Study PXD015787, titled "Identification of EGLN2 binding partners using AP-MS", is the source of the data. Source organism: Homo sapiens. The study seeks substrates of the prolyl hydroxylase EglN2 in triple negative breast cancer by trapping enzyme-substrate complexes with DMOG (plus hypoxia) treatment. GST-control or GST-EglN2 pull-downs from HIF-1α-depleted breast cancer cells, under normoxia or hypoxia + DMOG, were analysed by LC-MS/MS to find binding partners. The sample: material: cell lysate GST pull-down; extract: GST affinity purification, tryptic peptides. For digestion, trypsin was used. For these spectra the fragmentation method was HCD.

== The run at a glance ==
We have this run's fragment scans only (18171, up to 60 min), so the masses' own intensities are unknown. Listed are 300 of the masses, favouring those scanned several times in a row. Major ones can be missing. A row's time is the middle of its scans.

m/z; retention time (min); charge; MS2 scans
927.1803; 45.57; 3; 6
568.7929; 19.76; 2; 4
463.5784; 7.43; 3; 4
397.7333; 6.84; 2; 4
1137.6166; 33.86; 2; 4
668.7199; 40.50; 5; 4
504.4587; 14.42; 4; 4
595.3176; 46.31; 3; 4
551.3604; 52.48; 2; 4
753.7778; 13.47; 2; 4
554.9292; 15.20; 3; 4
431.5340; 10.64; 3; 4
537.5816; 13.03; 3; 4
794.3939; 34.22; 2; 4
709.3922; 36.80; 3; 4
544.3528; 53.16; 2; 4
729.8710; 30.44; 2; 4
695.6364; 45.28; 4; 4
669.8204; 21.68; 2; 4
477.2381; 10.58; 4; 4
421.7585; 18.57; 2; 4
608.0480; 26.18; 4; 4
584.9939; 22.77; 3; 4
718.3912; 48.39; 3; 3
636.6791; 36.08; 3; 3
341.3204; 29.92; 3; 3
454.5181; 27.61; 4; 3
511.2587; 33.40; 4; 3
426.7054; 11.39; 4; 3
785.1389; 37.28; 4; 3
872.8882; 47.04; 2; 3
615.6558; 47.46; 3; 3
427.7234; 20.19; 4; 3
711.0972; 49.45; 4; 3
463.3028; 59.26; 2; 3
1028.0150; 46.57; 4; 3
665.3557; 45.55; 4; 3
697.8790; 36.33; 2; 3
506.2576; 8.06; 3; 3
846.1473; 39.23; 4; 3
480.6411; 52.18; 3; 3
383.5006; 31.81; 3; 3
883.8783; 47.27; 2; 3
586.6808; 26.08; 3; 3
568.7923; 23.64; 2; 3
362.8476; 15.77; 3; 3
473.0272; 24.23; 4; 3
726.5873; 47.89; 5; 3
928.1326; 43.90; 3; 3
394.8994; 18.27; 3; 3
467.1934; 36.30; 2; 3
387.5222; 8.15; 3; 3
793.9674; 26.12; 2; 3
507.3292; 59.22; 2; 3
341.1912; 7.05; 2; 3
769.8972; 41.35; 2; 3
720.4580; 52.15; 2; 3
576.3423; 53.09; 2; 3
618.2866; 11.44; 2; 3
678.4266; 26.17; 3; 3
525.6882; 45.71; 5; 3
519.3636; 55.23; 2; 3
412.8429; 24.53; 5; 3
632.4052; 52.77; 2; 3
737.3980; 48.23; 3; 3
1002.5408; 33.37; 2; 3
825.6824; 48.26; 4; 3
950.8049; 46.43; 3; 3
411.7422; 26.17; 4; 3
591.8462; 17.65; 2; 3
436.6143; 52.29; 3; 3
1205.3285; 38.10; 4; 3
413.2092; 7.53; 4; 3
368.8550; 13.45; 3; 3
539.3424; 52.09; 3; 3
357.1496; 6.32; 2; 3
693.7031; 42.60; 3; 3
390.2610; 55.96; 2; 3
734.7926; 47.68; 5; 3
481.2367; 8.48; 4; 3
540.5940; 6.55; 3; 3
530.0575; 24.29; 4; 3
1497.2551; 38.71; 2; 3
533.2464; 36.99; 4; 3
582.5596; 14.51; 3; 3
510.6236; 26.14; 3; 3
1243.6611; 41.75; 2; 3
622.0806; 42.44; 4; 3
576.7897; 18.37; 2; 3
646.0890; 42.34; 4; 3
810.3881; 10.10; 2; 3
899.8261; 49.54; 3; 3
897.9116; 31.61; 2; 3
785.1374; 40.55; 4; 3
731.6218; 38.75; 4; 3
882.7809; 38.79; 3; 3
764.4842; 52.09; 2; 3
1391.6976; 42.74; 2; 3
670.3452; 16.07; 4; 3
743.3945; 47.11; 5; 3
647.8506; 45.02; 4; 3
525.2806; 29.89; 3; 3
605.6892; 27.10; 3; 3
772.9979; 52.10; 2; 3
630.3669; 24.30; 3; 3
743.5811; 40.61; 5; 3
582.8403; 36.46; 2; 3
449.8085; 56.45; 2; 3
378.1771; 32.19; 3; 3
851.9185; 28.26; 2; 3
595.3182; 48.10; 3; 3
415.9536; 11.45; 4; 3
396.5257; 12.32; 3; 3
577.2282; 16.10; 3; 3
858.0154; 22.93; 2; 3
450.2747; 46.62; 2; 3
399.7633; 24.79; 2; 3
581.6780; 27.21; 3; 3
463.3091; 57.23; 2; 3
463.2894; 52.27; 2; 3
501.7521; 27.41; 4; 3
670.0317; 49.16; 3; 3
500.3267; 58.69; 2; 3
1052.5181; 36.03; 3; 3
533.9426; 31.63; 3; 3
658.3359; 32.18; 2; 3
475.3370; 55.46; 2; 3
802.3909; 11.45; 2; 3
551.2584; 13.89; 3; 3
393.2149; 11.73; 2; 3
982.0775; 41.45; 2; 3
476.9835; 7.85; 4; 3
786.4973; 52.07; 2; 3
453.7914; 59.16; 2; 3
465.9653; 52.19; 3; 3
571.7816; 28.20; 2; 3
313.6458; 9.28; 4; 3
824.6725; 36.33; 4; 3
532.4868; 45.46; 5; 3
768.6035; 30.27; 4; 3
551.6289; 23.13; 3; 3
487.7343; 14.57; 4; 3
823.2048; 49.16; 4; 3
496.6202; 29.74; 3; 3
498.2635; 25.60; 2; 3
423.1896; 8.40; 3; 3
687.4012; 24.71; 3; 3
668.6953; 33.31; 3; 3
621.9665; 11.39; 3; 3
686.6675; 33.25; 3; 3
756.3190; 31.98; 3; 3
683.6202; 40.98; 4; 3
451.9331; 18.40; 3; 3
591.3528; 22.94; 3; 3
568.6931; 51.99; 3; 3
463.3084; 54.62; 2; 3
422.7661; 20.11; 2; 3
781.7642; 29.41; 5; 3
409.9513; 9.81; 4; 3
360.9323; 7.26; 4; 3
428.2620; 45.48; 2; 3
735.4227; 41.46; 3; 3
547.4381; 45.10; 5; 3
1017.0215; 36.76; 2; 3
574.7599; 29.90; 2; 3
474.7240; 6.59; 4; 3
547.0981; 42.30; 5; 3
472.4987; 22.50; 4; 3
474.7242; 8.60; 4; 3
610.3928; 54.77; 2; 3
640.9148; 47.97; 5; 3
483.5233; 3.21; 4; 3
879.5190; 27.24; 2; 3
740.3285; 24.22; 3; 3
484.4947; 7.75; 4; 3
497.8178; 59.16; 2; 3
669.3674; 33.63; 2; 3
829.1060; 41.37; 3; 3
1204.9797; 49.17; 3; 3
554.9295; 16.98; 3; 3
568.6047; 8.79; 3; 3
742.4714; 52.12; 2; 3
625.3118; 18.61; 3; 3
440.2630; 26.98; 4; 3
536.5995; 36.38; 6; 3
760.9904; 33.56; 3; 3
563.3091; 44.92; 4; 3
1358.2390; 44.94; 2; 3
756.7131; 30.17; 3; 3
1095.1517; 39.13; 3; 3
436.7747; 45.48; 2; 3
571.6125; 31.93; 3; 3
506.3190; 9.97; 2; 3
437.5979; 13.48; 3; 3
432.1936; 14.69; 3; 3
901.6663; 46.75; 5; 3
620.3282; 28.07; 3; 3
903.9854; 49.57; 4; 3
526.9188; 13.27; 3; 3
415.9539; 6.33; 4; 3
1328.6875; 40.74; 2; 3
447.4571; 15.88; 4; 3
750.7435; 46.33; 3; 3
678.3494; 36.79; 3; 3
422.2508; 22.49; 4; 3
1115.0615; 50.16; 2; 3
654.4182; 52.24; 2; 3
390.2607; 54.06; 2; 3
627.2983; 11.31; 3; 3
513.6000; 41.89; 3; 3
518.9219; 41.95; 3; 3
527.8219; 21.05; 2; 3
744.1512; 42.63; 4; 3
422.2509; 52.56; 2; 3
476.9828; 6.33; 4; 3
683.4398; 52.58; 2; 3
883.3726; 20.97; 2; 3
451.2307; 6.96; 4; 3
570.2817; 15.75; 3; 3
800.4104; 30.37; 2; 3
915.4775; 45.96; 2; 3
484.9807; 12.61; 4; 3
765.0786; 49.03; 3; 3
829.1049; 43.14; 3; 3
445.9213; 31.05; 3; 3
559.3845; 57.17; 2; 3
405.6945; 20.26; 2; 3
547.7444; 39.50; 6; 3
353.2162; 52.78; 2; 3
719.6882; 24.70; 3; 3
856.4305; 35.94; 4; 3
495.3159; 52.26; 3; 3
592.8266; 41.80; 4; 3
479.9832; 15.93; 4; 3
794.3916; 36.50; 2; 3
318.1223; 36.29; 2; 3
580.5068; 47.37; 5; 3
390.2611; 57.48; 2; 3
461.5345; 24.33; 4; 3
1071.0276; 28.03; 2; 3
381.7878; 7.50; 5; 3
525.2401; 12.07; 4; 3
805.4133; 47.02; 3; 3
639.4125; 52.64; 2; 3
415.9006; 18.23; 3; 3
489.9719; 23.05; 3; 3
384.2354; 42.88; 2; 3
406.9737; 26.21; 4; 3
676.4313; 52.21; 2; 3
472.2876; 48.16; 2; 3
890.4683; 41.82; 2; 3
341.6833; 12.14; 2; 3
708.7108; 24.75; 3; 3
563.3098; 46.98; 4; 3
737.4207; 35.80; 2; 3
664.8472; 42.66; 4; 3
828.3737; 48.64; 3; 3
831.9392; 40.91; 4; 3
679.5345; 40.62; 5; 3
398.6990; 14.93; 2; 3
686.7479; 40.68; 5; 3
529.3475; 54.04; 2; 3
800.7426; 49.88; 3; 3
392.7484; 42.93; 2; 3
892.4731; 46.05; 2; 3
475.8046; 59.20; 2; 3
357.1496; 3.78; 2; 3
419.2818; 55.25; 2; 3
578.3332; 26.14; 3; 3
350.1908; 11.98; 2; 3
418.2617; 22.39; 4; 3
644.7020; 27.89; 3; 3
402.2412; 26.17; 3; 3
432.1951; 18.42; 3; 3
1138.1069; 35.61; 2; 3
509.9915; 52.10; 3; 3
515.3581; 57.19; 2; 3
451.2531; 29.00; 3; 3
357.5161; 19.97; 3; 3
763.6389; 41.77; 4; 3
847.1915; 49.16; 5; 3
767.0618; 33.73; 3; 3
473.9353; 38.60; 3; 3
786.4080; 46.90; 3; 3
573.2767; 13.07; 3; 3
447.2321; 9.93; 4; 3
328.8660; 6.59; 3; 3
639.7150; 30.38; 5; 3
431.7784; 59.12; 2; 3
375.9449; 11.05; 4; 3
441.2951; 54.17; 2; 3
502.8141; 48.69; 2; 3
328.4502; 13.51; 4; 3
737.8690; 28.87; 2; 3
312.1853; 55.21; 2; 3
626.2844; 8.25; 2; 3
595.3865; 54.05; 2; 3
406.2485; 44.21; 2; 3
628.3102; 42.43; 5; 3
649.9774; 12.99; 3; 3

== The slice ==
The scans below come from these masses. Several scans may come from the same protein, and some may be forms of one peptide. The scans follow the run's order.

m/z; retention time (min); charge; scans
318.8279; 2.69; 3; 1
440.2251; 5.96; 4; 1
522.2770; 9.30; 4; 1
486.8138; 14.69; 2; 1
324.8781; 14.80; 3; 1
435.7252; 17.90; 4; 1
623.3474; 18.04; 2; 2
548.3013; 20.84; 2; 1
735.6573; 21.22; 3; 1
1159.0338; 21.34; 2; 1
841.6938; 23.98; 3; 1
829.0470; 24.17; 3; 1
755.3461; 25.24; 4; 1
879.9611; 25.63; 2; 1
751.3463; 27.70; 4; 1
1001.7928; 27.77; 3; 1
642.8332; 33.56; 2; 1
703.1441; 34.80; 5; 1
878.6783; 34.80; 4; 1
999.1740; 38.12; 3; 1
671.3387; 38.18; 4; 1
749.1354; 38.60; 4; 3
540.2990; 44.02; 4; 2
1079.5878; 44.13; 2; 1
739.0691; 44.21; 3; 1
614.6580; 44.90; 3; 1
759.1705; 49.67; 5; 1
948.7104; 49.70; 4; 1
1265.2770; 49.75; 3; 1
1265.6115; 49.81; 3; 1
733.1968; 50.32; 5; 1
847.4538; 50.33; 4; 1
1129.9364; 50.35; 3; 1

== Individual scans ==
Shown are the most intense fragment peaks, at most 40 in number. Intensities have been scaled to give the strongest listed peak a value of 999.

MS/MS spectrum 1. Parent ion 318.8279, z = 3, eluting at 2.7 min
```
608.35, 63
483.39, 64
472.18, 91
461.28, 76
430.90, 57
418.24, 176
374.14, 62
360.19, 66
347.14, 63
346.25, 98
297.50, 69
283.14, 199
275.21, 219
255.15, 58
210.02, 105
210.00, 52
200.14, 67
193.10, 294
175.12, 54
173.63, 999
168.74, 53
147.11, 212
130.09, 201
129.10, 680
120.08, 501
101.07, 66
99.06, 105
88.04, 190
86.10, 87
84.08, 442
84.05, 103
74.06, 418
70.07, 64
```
Peak identities: 147.11 (y1) | 74.06 (y1++) | 275.21 (y2) | 346.25 (y3) | 173.63 (y3++) | 461.28 (y4) | 608.35 (y5) | 347.14 (b3) | 129.10 (y1-H2O) | 130.09 (y1-NH3) | 360.19 (y6-NH3++) | 283.14 (b3-CH4SO) | 297.50 (precursor-CH4SO+++) | 200.14 (internal-AK) | 84.05 (Q-NH3 immonium) | 84.08 (K-NH3 immonium) | 88.04 (D immonium) | 101.07 (Q immonium) | 120.08 (F immonium)
Ranked matches:
1. M(ox)AQFDAKK, 98%
Source protein: Elongation factor 1-gamma (EEF1G, P26641)

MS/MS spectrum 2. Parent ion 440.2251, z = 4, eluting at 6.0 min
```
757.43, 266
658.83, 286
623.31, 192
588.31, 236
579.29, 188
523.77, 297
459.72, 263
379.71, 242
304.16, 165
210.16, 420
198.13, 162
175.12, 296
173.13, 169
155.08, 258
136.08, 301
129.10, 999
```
Peak identities: 175.12 (y1) | 304.16 (y2) | 459.72 (y7++) | 523.77 (y8++) | 623.31 (y10++) | 658.83 (y11++) | 579.29 (y9-NH3++)
Ranked matches:
1. QAELAAQKAREEEER, 90%
Source protein: Arginine and glutamate-rich protein 1 (ARGLU1, Q9NWB6)

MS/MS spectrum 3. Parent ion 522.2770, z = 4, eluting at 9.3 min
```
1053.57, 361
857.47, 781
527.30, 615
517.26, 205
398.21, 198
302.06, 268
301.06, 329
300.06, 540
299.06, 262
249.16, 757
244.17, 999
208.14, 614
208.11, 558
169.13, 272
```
Peak identities: 244.17 (y2) | 857.47 (y7) | 1053.57 (y9) | 527.30 (y9++) | 517.26 (b10++)
Ranked matches:
1. KAENKYAGGNPVC(cam)VRPTPK, 60%
Source protein: PCNA-associated factor (PCLAF, Q15004), if the peptide is right

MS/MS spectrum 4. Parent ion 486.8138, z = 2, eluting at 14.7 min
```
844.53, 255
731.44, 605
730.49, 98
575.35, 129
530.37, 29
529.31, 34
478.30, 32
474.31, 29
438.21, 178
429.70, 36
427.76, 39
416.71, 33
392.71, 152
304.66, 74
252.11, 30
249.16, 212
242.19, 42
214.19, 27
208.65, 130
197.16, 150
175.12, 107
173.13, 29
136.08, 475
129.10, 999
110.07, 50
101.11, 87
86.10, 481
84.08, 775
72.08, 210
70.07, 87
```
Peak identities: 175.12 (y1) | 474.31 (y4) | 731.44 (y6) | 844.53 (y7) | 242.19 (b2) | 101.11 (a1) | 214.19 (a2) | 478.30 (precursor-NH3++) | 72.08 (V immonium) | 84.08 (K-NH3 immonium) | 86.10 (L/I immonium)
Ranked matches:
1. KIKEVTVR, 98%
Source protein: Centrosomal protein of 131 kDa (CEP131, Q9UPN4)

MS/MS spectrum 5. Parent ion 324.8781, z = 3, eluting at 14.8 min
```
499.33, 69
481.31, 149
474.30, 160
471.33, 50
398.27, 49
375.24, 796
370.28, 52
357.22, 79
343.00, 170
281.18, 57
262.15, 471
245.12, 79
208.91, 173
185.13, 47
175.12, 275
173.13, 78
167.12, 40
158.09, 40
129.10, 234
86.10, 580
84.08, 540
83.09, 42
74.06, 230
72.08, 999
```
Peak identities: 175.12 (y1) | 375.24 (y3) | 474.30 (y4) | 370.28 (b3) | 499.33 (b4) | 158.09 (y1-NH3) | 481.31 (b4-H2O) | 471.33 (a4) | 72.08 (V immonium) | 74.06 (T immonium) | 84.08 (K-NH3 immonium) | 86.10 (L/I immonium)
Ranked matches:
1. KIKEVTVR, 98%
Source protein: Centrosomal protein of 131 kDa (CEP131, Q9UPN4)

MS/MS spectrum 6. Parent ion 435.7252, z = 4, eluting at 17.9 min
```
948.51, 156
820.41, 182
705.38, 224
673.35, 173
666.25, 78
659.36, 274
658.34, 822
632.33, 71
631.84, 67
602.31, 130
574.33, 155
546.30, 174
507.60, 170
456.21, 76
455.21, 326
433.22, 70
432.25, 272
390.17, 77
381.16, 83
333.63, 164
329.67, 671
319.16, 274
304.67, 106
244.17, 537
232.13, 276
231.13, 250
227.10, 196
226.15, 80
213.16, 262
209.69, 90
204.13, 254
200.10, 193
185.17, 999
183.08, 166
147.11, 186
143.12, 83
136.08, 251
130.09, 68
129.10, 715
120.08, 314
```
Peak identities: 147.11 (y1) | 244.17 (y2) | 602.31 (y5) | 673.35 (y6) | 820.41 (y7) | 948.51 (y8) | 574.33 (y10++) | 631.84 (y11++) | 705.38 (y12++) | 129.10 (y1-H2O) | 130.09 (y1-NH3) | 226.15 (y2-H2O) | 456.21 (internal-ETQP) | 120.08 (F immonium)
Ranked matches:
1. MAQFDAKKFAETQPK, 99%
Source protein: Elongation factor 1-gamma (EEF1G, P26641)

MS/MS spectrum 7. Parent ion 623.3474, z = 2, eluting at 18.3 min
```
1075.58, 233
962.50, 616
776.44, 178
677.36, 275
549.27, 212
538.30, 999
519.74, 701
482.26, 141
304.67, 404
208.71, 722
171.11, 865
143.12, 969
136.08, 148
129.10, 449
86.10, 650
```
Peak identities: 549.27 (y4) | 677.36 (y5) | 776.44 (y6) | 962.50 (y8) | 1075.58 (y9) | 538.30 (y9++) | 171.11 (b2) | 129.10 (y1-H2O) | 143.12 (a2) | 86.10 (L/I immonium)
Ranked matches:
1. AVLGEVKLC(cam)EK, 99%
Source protein: Elongation factor 1-gamma (EEF1G, P26641)

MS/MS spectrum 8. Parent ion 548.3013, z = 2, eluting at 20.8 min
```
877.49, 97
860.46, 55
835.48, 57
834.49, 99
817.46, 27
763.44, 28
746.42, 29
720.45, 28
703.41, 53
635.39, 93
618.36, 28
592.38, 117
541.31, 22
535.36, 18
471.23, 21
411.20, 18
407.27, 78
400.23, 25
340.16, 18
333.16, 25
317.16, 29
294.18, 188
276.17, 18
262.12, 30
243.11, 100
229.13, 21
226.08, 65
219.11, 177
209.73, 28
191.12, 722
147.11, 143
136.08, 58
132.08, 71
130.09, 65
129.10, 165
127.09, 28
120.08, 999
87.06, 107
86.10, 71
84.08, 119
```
Peak identities: 147.11 (y1) | 294.18 (y2) | 407.27 (y3) | 635.39 (y5) | 877.49 (y7) | 219.11 (b2) | 333.16 (b3) | 129.10 (y1-H2O) | 130.09 (y1-NH3) | 276.17 (y2-H2O) | 618.36 (y5-NH3) | 746.42 (y6-NH3) | 860.46 (y7-NH3) | 191.12 (a2) | 229.13 (internal-GK(carb)) | 243.11 (internal-NQ) | 262.12 (internal-FN) | 84.08 (K-NH3 immonium) | 86.10 (L/I immonium) | 87.06 (N immonium) | 120.08 (F immonium)
Ranked matches:
1. AFNQGK(carb)IFK, 80%
Source protein: Elongation factor 1-gamma (EEF1G, P26641), if the peptide is right

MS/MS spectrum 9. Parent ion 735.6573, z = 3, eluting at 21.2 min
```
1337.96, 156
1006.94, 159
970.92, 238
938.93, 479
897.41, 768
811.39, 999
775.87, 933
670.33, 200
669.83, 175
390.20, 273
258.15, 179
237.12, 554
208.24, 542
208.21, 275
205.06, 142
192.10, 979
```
Peak identities: 390.20 (y3) | 669.83 (y10++) | 775.87 (y12++) | 811.39 (y13++) | 897.41 (y15++) | 970.92 (y16++) | 258.15 (y2-H2O) | 938.93 (y16-CH4SO++) | 237.12 (a2) | 670.33 (y10++ isotope)
Ranked matches:
1. YTM(ox)GDAPDYDRSQWLNEK, 90%
Source protein: Glutathione S-transferase Mu 4 (GSTM4, Q03013) (or a close relative)

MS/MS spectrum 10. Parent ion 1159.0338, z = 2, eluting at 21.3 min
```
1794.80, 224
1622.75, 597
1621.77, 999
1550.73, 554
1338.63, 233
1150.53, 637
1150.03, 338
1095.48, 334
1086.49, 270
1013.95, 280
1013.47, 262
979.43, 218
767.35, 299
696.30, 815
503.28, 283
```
Peak identities: 503.28 (y4) | 1338.63 (y10) | 1550.73 (y12) | 1621.77 (y13) | 1013.47 (y17++) | 696.30 (b6) | 767.35 (b7) | 979.43 (b9) | 1086.49 (y18-NH3++) | 1150.03 (precursor-H2O++) | 1150.53 (precursor-NH3++)
Ranked matches:
1. KYTMGDAPDYDRSQWLNEK, 90%
Source protein: Glutathione S-transferase Mu 4 (GSTM4, Q03013) (or a close relative)

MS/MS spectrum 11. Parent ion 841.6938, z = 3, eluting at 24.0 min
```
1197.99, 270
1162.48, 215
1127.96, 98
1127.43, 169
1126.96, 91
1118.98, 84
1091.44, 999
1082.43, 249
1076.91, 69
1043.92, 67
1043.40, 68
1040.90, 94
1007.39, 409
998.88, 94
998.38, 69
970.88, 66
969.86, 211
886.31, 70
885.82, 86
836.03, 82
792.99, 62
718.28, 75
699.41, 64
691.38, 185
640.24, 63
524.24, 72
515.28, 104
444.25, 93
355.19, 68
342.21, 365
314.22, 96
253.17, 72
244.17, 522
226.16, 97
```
Peak identities: 244.17 (y2) | 444.25 (y4) | 515.28 (y5) | 699.41 (y7) | 1007.39 (y17++) | 1091.44 (y19++) | 1126.96 (y20++) | 1162.48 (y21++) | 1197.99 (y22++) | 342.21 (b4) | 226.16 (y2-H2O) | 355.19 (y3-H2O) | 998.38 (y17-H2O++) | 998.88 (y17-NH3++) | 1082.43 (y19-H2O++) | 253.17 (b3-H2O) | 314.22 (a4) | 836.03 (precursor-NH3+++)
Ranked matches:
1. KAAAPAPEEEMDEC(cam)EQALAAEPK plus a calcium ion in place of two protons (+37.947 Da), site not determined, 40%
Source protein: Elongation factor 1-gamma (EEF1G, P26641), if the peptide is right

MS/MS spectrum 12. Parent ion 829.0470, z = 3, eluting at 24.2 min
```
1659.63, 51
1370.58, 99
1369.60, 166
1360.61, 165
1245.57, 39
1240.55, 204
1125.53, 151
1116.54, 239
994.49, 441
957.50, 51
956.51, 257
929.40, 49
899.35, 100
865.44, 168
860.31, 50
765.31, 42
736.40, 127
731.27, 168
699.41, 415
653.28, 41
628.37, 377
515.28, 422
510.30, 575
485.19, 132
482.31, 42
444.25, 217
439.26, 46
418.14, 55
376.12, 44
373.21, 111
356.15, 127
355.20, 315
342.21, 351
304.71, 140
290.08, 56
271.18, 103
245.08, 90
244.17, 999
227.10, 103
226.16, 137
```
Peak identities: 244.17 (y2) | 373.21 (y3) | 444.25 (y4) | 515.28 (y5) | 628.37 (y6) | 699.41 (y7) | 956.51 (y9) | 1116.54 (y10) | 1245.57 (y11) | 1360.61 (y12) | 271.18 (b3) | 342.21 (b4) | 439.26 (b5) | 510.30 (b6) | 736.40 (b8) | 865.44 (b9) | 994.49 (b10) | 1125.53 (b11) | 1240.55 (b12) | 1369.60 (b13) | 929.40 (b17++) | 226.16 (y2-H2O) | 355.20 (y3-H2O) | 482.31 (a6) | 227.10 (internal-PE) | 245.08 (internal-DE) | 290.08 (internal-EC(cam)) | 356.15 (internal-PEE) | 376.12 (internal-EMD) | 418.14 (internal-C(cam)EQ) | 485.19 (internal-PEEE) | 653.28 (internal-PAPEEE)
Ranked matches:
1. KAAAPAPEEEMDEC(cam)EQALAAEPK, 99%
Source protein: Elongation factor 1-gamma (EEF1G, P26641)

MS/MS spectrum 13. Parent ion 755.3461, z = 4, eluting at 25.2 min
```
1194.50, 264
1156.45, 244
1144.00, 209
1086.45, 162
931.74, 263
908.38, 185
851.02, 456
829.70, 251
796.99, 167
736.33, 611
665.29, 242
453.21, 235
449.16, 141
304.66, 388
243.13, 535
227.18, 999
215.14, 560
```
Peak identities: 453.21 (y3) | 665.29 (y5) | 736.33 (y6) | 908.38 (y8) | 1156.45 (y10) | 227.18 (b2) | 215.14 (internal-LE-CO) | 243.13 (internal-LE)
Ranked matches:
1. LLLEYTDSSYEEKKYTM(ox)GDAPDYDR, 90%
Source protein: Glutathione S-transferase Mu 4 (GSTM4, Q03013) (or a close relative)

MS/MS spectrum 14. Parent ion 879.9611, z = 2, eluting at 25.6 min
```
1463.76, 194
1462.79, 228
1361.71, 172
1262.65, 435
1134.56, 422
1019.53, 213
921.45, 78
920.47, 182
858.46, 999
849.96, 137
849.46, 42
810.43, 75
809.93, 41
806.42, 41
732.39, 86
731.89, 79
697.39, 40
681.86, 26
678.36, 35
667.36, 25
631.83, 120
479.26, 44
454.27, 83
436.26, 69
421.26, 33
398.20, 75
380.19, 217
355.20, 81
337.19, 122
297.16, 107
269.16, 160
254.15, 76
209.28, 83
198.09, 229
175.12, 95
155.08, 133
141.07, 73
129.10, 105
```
Peak identities: 175.12 (y1) | 421.26 (y3) | 678.36 (y5) | 806.42 (y6) | 920.47 (y7) | 1019.53 (y8) | 1134.56 (y9) | 1262.65 (y10) | 631.83 (y10++) | 1361.71 (y11) | 731.89 (y12++) | 809.93 (y14++) | 141.07 (b1) | 198.09 (b2) | 297.16 (b3) | 398.20 (b4) | 380.19 (b4-H2O) | 479.26 (b5-H2O) | 269.16 (a3) | 732.39 (y12++ isotope) | 810.43 (y14++ isotope)
Ranked matches:
1. (carb)-PGVTVKDVNQQEFVR, 85%
Source protein: Small ribosomal subunit protein eS19 (RPS19, P39019)

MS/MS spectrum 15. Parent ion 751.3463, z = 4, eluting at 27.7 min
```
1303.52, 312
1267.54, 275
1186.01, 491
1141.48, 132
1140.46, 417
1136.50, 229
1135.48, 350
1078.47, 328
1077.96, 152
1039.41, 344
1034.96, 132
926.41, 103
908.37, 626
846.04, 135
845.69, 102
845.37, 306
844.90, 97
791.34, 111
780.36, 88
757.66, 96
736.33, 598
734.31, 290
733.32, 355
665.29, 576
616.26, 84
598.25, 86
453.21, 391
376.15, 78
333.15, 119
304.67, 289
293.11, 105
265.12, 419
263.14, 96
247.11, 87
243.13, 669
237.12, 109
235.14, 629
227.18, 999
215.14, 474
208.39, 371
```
Compared with scan 13, this peptide measures about 16.00 Da lighter. Shared peaks include that scan's b2, y3, y5, y6 and y8. Moved by the same mass: that scan's y10 to 1140.46.
Peak identities: 453.21 (y3) | 665.29 (y5) | 333.15 (y5++) | 736.33 (y6) | 908.37 (y8) | 1039.41 (y9) | 1140.46 (y10) | 1303.52 (y11) | 780.36 (y13++) | 844.90 (y14++) | 1077.96 (y18++) | 1135.48 (y19++) | 1186.01 (y20++) | 1267.54 (y21++) | 845.37 (y21+++) | 227.18 (b2) | 215.14 (internal-LE-CO) | 237.12 (internal-YT-CO) | 243.13 (internal-LE) | 247.11 (internal-YT-H2O) | 265.12 (internal-YT) | 293.11 (internal-EY) | 376.15 (internal-PDY) | 1078.47 (y18++ isotope)
Ranked matches:
1. LLLEYTDSSYEEKKYTMGDAPDYDR, 99%
Source protein: Glutathione S-transferase Mu 4 (GSTM4, Q03013) (or a close relative)

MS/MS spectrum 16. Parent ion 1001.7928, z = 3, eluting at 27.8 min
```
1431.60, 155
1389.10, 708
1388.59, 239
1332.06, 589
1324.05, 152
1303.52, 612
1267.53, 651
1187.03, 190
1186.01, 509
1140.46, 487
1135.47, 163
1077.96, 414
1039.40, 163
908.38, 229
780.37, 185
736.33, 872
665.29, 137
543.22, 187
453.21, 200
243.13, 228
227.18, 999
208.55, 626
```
Peak identities: 453.21 (y3) | 665.29 (y5) | 736.33 (y6) | 908.38 (y8) | 1039.40 (y9) | 1140.46 (y10) | 1303.52 (y11) | 1431.60 (y12) | 780.37 (y13++) | 1077.96 (y18++) | 1135.47 (y19++) | 1186.01 (y20++) | 1267.53 (y21++) | 1332.06 (y22++) | 1388.59 (y23++) | 227.18 (b2) | 243.13 (internal-LE)
Ranked matches:
1. LLLEYTDSSYEEKKYTMGDAPDYDR at M+1, 99%
Source protein: Glutathione S-transferase Mu 4 (GSTM4, Q03013) (or a close relative)

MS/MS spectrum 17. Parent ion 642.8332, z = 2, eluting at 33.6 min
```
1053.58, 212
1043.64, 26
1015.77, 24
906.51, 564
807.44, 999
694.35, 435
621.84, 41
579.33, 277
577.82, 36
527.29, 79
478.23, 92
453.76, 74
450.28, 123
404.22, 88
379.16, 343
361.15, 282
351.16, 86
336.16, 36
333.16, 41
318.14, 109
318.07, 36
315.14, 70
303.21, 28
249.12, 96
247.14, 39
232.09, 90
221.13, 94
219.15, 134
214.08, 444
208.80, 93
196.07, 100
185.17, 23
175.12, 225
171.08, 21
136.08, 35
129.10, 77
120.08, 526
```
Peak identities: 175.12 (y1) | 303.21 (y2) | 450.28 (y3) | 579.33 (y4) | 694.35 (y5) | 807.44 (y6) | 404.22 (y6++) | 906.51 (y7) | 453.76 (y7++) | 1053.58 (y8) | 527.29 (y8++) | 577.82 (y9++) | 232.09 (b2) | 379.16 (b3) | 478.23 (b4) | 214.08 (b2-H2O) | 361.15 (b3-H2O) | 351.16 (a3) | 219.15 (internal-FV-CO) | 221.13 (internal-TF-CO) | 247.14 (internal-FV) | 249.12 (internal-TF) | 120.08 (F immonium)
Ranked matches:
1. (carb)-STFVLDEFKR, 90%
Source protein: Elongation factor 1-gamma (EEF1G, P26641)

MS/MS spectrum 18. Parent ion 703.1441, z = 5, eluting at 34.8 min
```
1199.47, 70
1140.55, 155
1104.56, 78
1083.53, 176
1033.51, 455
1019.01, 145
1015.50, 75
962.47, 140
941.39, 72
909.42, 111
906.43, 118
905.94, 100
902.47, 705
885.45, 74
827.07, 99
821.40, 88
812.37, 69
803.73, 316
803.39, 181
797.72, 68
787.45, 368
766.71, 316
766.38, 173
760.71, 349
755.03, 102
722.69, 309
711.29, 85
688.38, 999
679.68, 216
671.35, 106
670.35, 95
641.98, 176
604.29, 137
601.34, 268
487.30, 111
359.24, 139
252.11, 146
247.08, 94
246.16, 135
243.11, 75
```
Peak identities: 246.16 (y2) | 359.24 (y3) | 487.30 (y4) | 601.34 (y5) | 688.38 (y6) | 787.45 (y7) | 902.47 (y8) | 1033.51 (y9) | 1104.56 (y10) | 252.11 (b2) | 711.29 (b6) | 941.39 (b8) | 1199.47 (b10) | 604.29 (b15+++) | 962.47 (b16++) | 641.98 (b16+++) | 1019.01 (b17++) | 679.68 (b17+++) | 1083.53 (b18++) | 722.69 (b18+++) | 1140.55 (b19++) | 760.71 (b19+++) | 803.39 (b20+++) | 827.07 (b21+++) | 671.35 (y6-NH3) | 885.45 (y8-NH3) | 1015.50 (y9-H2O) | 243.11 (internal-NQ) | 247.08 (internal-MD) | 803.73 (b20+++ isotope)
Ranked matches:
1. HNLC(cam)GETEEEKIRVDILENQAMDVSNQLAR, 99%
Source protein: Glutathione S-transferase Mu 4 (GSTM4, Q03013)

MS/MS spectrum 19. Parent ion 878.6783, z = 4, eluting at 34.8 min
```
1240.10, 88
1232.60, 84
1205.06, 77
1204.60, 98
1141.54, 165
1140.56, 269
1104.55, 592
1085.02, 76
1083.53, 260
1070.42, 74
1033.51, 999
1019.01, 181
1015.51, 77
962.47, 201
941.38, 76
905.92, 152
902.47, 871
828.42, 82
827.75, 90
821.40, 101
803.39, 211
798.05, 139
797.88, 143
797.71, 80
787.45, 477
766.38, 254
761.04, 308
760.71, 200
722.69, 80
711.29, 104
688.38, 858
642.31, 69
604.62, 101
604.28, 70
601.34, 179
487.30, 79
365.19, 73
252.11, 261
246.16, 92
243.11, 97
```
Same neutral mass as scan 18, at another charge and at about the same time. The peaks in common include scan 18's y2, y4, y5, y6, y7, y8, y9 and y10.
Peak identities: 246.16 (y2) | 487.30 (y4) | 601.34 (y5) | 688.38 (y6) | 787.45 (y7) | 902.47 (y8) | 1033.51 (y9) | 1104.55 (y10) | 1232.60 (y11) | 252.11 (b2) | 365.19 (b3) | 711.29 (b6) | 941.38 (b8) | 1070.42 (b9) | 905.92 (b15++) | 604.28 (b15+++) | 962.47 (b16++) | 1019.01 (b17++) | 1083.53 (b18++) | 722.69 (b18+++) | 1140.56 (b19++) | 760.71 (b19+++) | 1204.60 (b20++) | 803.39 (b20+++) | 1240.10 (b21++) | 1015.51 (y9-H2O) | 243.11 (internal-NQ) | 604.62 (b15+++ isotope) | 761.04 (b19+++ isotope)
Ranked matches:
1. HNLC(cam)GETEEEKIRVDILENQAMDVSNQLAR, 99%
Source protein: Glutathione S-transferase Mu 4 (GSTM4, Q03013)

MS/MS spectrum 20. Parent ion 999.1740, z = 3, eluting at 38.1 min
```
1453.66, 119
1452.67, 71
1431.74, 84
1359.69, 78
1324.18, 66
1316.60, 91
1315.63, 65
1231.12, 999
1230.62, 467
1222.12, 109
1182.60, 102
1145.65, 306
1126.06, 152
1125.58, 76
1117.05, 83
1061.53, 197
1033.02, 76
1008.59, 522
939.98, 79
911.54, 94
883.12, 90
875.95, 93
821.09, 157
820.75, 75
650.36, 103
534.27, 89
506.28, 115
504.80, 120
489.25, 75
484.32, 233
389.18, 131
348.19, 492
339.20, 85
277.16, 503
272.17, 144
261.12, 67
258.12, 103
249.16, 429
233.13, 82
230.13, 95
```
Peak identities: no assignments
Ranked matches: no peptide assigned

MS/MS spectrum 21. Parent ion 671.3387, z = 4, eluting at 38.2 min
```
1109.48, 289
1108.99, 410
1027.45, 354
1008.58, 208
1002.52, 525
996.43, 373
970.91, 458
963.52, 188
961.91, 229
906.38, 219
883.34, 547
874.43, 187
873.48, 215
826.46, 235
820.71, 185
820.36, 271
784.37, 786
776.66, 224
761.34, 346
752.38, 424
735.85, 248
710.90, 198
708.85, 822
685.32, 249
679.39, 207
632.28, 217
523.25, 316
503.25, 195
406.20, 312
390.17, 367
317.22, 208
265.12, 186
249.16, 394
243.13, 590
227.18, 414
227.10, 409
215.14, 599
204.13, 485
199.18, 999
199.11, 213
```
Peak identities: 204.13 (y2) | 317.22 (y3) | 679.39 (y6) | 826.46 (y7) | 963.52 (y8) | 685.32 (y11++) | 735.85 (y12++) | 784.37 (y13++) | 523.25 (y13+++) | 873.48 (b7) | 1002.52 (b8) | 752.38 (y13-CH4SO++) | 390.17 (internal-PEY) | 406.20 (internal-EYL) | 503.25 (internal-PEYL) | 761.34 (internal-PEYLEE)
Ranked matches:
1. LKPEYLEELPTMM(ox)QHFSQFLGK, 50%
2. LKPEYLEELPTM(ox)MQHFSQFLGK, 40%
Source protein: Glutathione S-transferase Mu 4 (GSTM4, Q03013)

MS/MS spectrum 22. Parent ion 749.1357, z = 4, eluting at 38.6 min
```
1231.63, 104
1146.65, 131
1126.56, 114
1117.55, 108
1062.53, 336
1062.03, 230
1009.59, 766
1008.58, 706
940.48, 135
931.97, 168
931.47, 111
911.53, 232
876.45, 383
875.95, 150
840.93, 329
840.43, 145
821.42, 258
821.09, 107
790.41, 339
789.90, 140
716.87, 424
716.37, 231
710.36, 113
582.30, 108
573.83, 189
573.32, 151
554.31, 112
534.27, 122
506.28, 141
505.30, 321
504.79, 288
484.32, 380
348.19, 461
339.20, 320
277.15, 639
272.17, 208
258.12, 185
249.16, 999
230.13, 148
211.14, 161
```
Peak identities: no assignments
Ranked matches: not identified

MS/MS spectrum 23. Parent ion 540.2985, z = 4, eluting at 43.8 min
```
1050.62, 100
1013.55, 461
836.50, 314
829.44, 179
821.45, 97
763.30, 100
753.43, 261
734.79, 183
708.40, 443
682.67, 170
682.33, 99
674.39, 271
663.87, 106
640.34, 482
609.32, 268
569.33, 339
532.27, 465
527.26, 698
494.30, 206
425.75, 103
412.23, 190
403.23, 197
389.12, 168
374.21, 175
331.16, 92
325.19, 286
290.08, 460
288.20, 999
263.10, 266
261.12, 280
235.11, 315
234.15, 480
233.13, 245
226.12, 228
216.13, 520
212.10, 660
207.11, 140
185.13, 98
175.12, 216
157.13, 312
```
Peak identities: 412.23 (y4) | 527.26 (y5) | 640.34 (y6) | 753.43 (y7) | 1013.55 (y9) | 674.39 (b6) | 821.45 (b7) | 325.19 (internal-PNL) | 374.21 (internal-LPY)
Ranked matches:
1. FKLGLDFPNLPYLIDGAHK, 90%
Source protein: Glutathione S-transferase Mu 4 (GSTM4, Q03013) (or a close relative)

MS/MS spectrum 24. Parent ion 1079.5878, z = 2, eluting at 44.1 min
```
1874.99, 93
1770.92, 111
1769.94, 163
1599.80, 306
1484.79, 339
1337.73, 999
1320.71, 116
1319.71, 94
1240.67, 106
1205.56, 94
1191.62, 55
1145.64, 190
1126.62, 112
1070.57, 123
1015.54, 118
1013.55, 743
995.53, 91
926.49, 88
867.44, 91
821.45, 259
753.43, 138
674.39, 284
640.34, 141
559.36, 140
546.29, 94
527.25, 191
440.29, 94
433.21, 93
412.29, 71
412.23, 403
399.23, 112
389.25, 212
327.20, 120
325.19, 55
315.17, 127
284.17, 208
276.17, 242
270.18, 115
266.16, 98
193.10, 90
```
The same neutral mass as scan 23, in a different charge state and at about the same time. The peaks in common include that scan's b6, b7, y4, y5, y6, y7 and y9.
Peak identities: 284.17 (y2) | 412.23 (y4) | 527.25 (y5) | 640.34 (y6) | 753.43 (y7) | 1013.55 (y9) | 1126.62 (y10) | 1240.67 (y11) | 1337.73 (y12) | 1484.79 (y13) | 1599.80 (y14) | 1769.94 (y16) | 276.17 (b2) | 389.25 (b3) | 559.36 (b5) | 674.39 (b6) | 821.45 (b7) | 1145.64 (b10) | 1874.99 (b17) | 266.16 (y2-H2O) | 995.53 (y9-H2O) | 1319.71 (y12-H2O) | 1320.71 (y12-NH3) | 1015.54 (b9-NH3) | 1070.57 (precursor-H2O++) | 325.19 (internal-PNL) | 399.23 (internal-LGLD) | 412.29 (internal-KLGL) | 433.21 (internal-GLDF)
Ranked matches:
1. FKLGLDFPNLPYLIDGAHK, 99%
Source protein: Glutathione S-transferase Mu 4 (GSTM4, Q03013) (or a close relative)

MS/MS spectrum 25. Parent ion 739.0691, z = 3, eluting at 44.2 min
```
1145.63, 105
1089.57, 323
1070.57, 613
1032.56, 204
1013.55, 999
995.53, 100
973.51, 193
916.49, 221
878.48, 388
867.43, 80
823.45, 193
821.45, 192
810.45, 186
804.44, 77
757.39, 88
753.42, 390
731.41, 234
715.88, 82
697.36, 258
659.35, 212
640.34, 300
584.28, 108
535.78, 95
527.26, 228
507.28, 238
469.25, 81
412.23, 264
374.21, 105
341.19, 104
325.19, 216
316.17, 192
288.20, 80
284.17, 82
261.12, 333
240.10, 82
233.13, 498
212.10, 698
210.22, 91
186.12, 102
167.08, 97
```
Peak identities: 284.17 (y2) | 412.23 (y4) | 527.26 (y5) | 640.34 (y6) | 753.42 (y7) | 916.49 (y8) | 1013.55 (y9) | 507.28 (y9++) | 731.41 (b6) | 878.48 (b7) | 1089.57 (b9) | 995.53 (y9-H2O) | 316.17 (b2-NH3) | 212.10 (internal-PN) | 233.13 (internal-PY-CO) | 261.12 (internal-PY) | 325.19 (internal-PNL) | 374.21 (internal-LPY)
Ranked matches:
1. (cam)-FKLGLDFPNLPYLIDGAHK, 35%
2. FK(cam)LGLDFPNLPYLIDGAHK, 35%
Source protein: Glutathione S-transferase Mu 4 (GSTM4, Q03013) (or a close relative), if the peptide is right

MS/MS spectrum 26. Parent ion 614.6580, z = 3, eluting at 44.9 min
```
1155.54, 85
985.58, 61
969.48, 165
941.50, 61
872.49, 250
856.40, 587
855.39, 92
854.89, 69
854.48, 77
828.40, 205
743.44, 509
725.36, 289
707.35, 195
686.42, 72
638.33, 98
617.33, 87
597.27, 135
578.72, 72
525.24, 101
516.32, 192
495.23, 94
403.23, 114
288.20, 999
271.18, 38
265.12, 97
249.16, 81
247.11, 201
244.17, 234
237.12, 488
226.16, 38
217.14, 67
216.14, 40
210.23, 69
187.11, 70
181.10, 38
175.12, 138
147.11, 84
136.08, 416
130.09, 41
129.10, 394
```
Peak identities: 175.12 (y1) | 288.20 (y2) | 403.23 (y3) | 516.32 (y4) | 1155.54 (y10) | 271.18 (y2-NH3)
Ranked matches:
1. AFLVVRGMGHPC(cam)LDLR at M+1, 70%
Source protein: Isoform 3 of Hemicentin-2 (HMCN2, Q8NDA2-4), if the peptide is right

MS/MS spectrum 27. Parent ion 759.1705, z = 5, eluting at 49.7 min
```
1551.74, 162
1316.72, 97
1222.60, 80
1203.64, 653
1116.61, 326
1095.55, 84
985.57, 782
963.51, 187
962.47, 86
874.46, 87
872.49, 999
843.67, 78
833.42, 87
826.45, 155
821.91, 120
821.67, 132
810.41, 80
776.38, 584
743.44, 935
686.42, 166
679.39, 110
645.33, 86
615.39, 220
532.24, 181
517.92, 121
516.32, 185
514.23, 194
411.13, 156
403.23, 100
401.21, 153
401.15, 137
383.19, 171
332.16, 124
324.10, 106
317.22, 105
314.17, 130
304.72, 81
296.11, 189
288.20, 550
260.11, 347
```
Peak identities: 317.22 (y3) | 679.39 (y6) | 826.45 (y7) | 963.51 (y8) | 1222.60 (y10) | 1551.74 (y13) | 776.38 (y13++) | 517.92 (y13+++) | 260.11 (b2)
Ranked matches:
1. VC(cam)YSPDFEKLKPEYLEELPTMMQHFSQFLGK, 60%
Source protein: Glutathione S-transferase Mu 4 (GSTM4, Q03013), if the peptide is right
Probable second peptide in the scan: AEISMLEGAVLDIR, charge 2, m/z 758.91; its peaks: 288.20 (y2) | 314.17 (b3) | 401.21 (b4) | 403.23 (y3) | 516.32 (y4) | 532.24 (b5) | 615.39 (y5) | 645.33 (b6) | 686.42 (y6) | 743.44 (y7) | 872.49 (y8) | 985.57 (y9) | 1116.61 (y10) | 1203.64 (y11) | 1316.72 (y12)

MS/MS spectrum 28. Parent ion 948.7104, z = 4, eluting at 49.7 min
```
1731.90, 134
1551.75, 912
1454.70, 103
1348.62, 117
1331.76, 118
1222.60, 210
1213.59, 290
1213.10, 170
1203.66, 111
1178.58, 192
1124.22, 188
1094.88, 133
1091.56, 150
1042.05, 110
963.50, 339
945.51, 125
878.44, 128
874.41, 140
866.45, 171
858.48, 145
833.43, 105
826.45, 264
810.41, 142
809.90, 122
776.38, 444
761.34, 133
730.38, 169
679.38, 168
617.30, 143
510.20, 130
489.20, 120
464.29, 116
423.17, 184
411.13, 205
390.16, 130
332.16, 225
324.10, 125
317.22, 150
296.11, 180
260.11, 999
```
Peak identities: 317.22 (y3) | 464.29 (y4) | 679.38 (y6) | 826.45 (y7) | 963.50 (y8) | 1091.56 (y9) | 1222.60 (y10) | 1454.70 (y12) | 1551.75 (y13) | 776.38 (y13++) | 1094.88 (y27+++) | 260.11 (b2) | 423.17 (b3) | 510.20 (b4) | 296.11 (internal-C(cam)Y-CO) | 324.10 (internal-C(cam)Y) | 390.16 (internal-PEY) | 411.13 (internal-C(cam)YS) | 489.20 (internal-PDFE) | 730.38 (internal-PDFEKL) | 761.34 (internal-PEYLEE)
Ranked matches:
1. VC(cam)YSPDFEKLKPEYLEELPTMMQHFSQFLGK, 90%
Source protein: Glutathione S-transferase Mu 4 (GSTM4, Q03013)

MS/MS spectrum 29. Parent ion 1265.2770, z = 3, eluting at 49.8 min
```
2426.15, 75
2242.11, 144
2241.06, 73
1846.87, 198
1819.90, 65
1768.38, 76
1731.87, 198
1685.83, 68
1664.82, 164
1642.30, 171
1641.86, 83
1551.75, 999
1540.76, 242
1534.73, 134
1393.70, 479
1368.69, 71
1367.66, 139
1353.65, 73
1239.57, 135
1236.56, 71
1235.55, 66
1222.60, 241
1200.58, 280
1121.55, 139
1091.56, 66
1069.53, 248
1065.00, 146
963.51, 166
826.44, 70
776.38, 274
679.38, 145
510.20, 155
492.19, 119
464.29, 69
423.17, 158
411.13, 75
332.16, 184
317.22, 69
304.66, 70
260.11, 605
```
Peak identities: 317.22 (y3) | 464.29 (y4) | 679.38 (y6) | 826.44 (y7) | 963.51 (y8) | 1091.56 (y9) | 1222.60 (y10) | 1353.65 (y11) | 1551.75 (y13) | 776.38 (y13++) | 1664.82 (y14) | 1846.87 (y30++) | 260.11 (b2) | 423.17 (b3) | 510.20 (b4) | 1239.57 (b10) | 1367.66 (b11) | 2241.06 (b18) | 1534.73 (y13-NH3) | 492.19 (b4-H2O) | 411.13 (internal-C(cam)YS)
Ranked matches:
1. VC(cam)YSPDFEKLKPEYLEELPTMMQHFSQFLGK at M+2, 99%
Source protein: Glutathione S-transferase Mu 4 (GSTM4, Q03013)

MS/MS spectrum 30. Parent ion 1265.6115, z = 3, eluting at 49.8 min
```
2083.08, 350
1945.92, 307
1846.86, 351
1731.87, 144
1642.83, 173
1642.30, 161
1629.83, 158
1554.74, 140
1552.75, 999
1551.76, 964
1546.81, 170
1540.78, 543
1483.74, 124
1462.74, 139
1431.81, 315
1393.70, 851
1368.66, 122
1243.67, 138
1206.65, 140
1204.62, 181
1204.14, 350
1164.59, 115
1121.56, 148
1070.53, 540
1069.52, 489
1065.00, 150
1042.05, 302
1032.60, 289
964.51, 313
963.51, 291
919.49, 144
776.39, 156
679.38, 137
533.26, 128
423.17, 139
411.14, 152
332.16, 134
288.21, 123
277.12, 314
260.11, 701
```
Peak identities: 679.38 (y6) | 963.51 (y8) | 1551.76 (y13) | 776.39 (y13++) | 1846.86 (y30++) | 260.11 (b2) | 423.17 (b3) | 411.14 (internal-C(cam)YS) | 964.51 (y8 isotope) | 1552.75 (y13 isotope)
Ranked matches:
1. VC(cam)YSPDFEKLKPEYLEELPTMMQHFSQFLGK at M+3, 50%
2. VC(cam)YSPDFEKLKPEYLEELPTMMQ(deam)HFSQFLGK at M+2, 10%
Source protein: Glutathione S-transferase Mu 4 (GSTM4, Q03013), if the peptide is right

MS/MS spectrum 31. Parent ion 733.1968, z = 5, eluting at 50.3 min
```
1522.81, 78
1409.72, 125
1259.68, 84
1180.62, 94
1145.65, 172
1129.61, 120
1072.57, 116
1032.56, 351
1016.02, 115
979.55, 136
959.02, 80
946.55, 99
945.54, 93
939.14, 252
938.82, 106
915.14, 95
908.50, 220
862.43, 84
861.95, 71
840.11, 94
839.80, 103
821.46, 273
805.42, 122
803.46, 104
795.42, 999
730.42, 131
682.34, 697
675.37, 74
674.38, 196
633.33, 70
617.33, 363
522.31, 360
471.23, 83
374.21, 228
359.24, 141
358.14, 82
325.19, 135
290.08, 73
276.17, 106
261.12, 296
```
Against scan 24, this peptide measures about 1503.79 Da heavier. Recurring here: that scan's b2, b6, b7 and b10.
Peak identities: 359.24 (y3) | 522.31 (y4) | 682.34 (y5) | 795.42 (y6) | 908.50 (y7) | 979.55 (y8) | 1180.62 (y10) | 1409.72 (y12) | 1522.81 (y13) | 1016.02 (y18++) | 1072.57 (y19++) | 839.80 (y22+++) | 1129.61 (y30+++) | 276.17 (b2) | 674.38 (b6) | 821.46 (b7) | 1032.56 (b9) | 1145.65 (b10) | 803.46 (b7-H2O) | 261.12 (internal-PY) | 325.19 (internal-PNL) | 374.21 (internal-LPY)
Ranked matches:
1. FKLGLDFPNLPYLIDGAHKITQSNAILC(cam)YIAR, 99%
Source protein: Glutathione S-transferase Mu 4 (GSTM4, Q03013) (or a close relative)

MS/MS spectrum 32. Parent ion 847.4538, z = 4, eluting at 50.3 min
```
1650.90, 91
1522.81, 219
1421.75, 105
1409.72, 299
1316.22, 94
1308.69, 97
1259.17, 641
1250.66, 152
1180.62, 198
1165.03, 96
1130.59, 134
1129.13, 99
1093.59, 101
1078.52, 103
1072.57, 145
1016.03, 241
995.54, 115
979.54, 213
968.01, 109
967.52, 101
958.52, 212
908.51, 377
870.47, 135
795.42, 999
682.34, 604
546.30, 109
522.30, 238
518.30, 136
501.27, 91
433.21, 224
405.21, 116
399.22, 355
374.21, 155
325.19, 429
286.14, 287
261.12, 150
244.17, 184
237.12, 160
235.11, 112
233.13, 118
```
Against scan 31, the neutral mass is about 275.16 Da lighter. Shared peaks include scan 31's y6, y7, y8, y10, y12, y13, y18++ and y19++. Moved by the same mass: that scan's b6 to 399.22 (b4 here), b7 to 546.30 (b5 here), b10 to 870.47 (b8 here).
Peak identities: 522.30 (y4) | 682.34 (y5) | 795.42 (y6) | 908.51 (y7) | 979.54 (y8) | 1093.59 (y9) | 1180.62 (y10) | 1308.69 (y11) | 1409.72 (y12) | 1522.81 (y13) | 1650.90 (y14) | 958.52 (y17++) | 1016.03 (y18++) | 1072.57 (y19++) | 1129.13 (y20++) | 1259.17 (y22++) | 399.22 (b4) | 546.30 (b5) | 870.47 (b8) | 967.52 (b9) | 1130.59 (b10) | 1250.66 (y22-NH3++) | 518.30 (a5) | 233.13 (internal-PY-CO) | 261.12 (internal-PY) | 286.14 (internal-GLD) | 325.19 (internal-PNL) | 374.21 (internal-LPY) | 433.21 (internal-GLDF)
Ranked matches:
1. LGLDFPNLPYLIDGAHKITQSNAILC(cam)YIAR, 98%
Source protein: Glutathione S-transferase Mu 4 (GSTM4, Q03013) (or a close relative)

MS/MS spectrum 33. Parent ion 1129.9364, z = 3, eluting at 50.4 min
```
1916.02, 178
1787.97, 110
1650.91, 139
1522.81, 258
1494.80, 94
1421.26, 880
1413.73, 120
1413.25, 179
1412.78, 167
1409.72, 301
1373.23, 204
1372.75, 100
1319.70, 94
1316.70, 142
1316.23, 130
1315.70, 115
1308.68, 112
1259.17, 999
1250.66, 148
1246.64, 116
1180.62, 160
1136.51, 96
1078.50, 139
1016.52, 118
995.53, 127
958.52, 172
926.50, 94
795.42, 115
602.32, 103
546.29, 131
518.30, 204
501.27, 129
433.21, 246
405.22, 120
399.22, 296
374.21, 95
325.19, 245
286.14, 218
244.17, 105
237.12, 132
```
Peak identities: 795.42 (y6) | 1180.62 (y10) | 1308.68 (y11) | 1409.72 (y12) | 1522.81 (y13) | 1650.91 (y14) | 1787.97 (y15) | 1916.02 (y17) | 958.52 (y17++) | 1259.17 (y22++) | 1315.70 (y23++) | 1372.75 (y24++) | 1421.26 (y25++) | 1494.80 (y26++) | 399.22 (b4) | 546.29 (b5) | 1250.66 (y22-NH3++) | 518.30 (a5) | 286.14 (internal-GLD) | 325.19 (internal-PNL) | 374.21 (internal-LPY) | 433.21 (internal-GLDF) | 602.32 (internal-PYLID)
Ranked matches:
1. LGLDFPNLPYLIDGAHKITQSNAILC(cam)YIAR at M+1, 90%
Source protein: Glutathione S-transferase Mu 4 (GSTM4, Q03013) (or a close relative)

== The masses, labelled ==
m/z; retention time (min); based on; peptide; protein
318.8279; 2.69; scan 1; M(ox)AQFDAKK; EEF1G
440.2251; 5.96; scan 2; QAELAAQKAREEEER; ARGLU1
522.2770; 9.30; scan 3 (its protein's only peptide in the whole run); KAENKYAGGNPVC(cam)VRPTPK (uncertain); PCLAF, if the peptide is right (rests on one peptide)
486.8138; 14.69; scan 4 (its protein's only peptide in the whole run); KIKEVTVR; CEP131 (rests on one peptide)
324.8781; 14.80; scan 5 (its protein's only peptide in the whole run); KIKEVTVR; CEP131 (rests on one peptide)
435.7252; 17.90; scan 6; MAQFDAKKFAETQPK; EEF1G
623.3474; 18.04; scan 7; AVLGEVKLC(cam)EK; EEF1G
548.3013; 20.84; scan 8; AFNQGK(carb)IFK (uncertain); EEF1G, if the peptide is right
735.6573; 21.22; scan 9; YTM(ox)GDAPDYDRSQWLNEK; GSTM4 (or a close relative)
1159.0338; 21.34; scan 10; KYTMGDAPDYDRSQWLNEK; GSTM4 (or a close relative)
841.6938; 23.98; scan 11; KAAAPAPEEEMDEC(cam)EQALAAEPK + a calcium ion in place of two protons (+37.947 Da) (site open) (only a guess); EEF1G, if the peptide is right
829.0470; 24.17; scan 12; KAAAPAPEEEMDEC(cam)EQALAAEPK; EEF1G
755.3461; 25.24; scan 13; LLLEYTDSSYEEKKYTM(ox)GDAPDYDR; GSTM4 (or a close relative)
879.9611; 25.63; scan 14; (carb)-PGVTVKDVNQQEFVR; RPS19
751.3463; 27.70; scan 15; LLLEYTDSSYEEKKYTMGDAPDYDR; GSTM4 (or a close relative)
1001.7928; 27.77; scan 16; LLLEYTDSSYEEKKYTMGDAPDYDR at M+1; GSTM4 (or a close relative)
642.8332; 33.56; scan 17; (carb)-STFVLDEFKR; EEF1G
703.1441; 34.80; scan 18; HNLC(cam)GETEEEKIRVDILENQAMDVSNQLAR; GSTM4
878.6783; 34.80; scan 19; HNLC(cam)GETEEEKIRVDILENQAMDVSNQLAR; GSTM4
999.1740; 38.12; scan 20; no label; -
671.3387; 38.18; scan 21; LKPEYLEELPTMM(ox)QHFSQFLGK (site uncertain); GSTM4
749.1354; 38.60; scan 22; no label; -
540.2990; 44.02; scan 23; FKLGLDFPNLPYLIDGAHK; GSTM4 (or a close relative)
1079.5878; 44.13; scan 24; FKLGLDFPNLPYLIDGAHK; GSTM4 (or a close relative)
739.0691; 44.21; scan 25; (cam)-FKLGLDFPNLPYLIDGAHK (only a guess); GSTM4 (or a close relative), if the peptide is right
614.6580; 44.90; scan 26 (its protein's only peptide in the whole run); AFLVVRGMGHPC(cam)LDLR at M+1 (uncertain); HMCN2, if the peptide is right (rests on one peptide)
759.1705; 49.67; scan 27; VC(cam)YSPDFEKLKPEYLEELPTMMQHFSQFLGK (uncertain); GSTM4, if the peptide is right
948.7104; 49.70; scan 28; VC(cam)YSPDFEKLKPEYLEELPTMMQHFSQFLGK; GSTM4
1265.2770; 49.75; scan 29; VC(cam)YSPDFEKLKPEYLEELPTMMQHFSQFLGK at M+2; GSTM4
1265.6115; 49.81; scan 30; VC(cam)YSPDFEKLKPEYLEELPTMMQHFSQFLGK at M+3 (uncertain); GSTM4, if the peptide is right
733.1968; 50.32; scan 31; FKLGLDFPNLPYLIDGAHKITQSNAILC(cam)YIAR; GSTM4 (or a close relative)
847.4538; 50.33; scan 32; LGLDFPNLPYLIDGAHKITQSNAILC(cam)YIAR; GSTM4 (or a close relative)
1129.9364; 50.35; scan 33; LGLDFPNLPYLIDGAHKITQSNAILC(cam)YIAR at M+1; GSTM4 (or a close relative)

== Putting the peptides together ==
- Scans 1, 6, 7, 12 and 17: 5 peptides of Elongation factor 1-gamma (EEF1G, P26641). These scans cover residues 202-227, 253-275 and 286-295 of its 437 residues. Scans 8 and 11 may belong here too.
- Scans 9, 10, 13, 15, 16, 18, 19, 21, 23, 24, 28, 29, 31, 32 and 33: 9 peptides of Glutathione S-transferase Mu 4 (GSTM4, Q03013). These scans cover residues 19-82 and 84-144 of its 218 residues. 6 of the peptides could also come from a close relative. Scans 25, 27 and 30 may belong here too.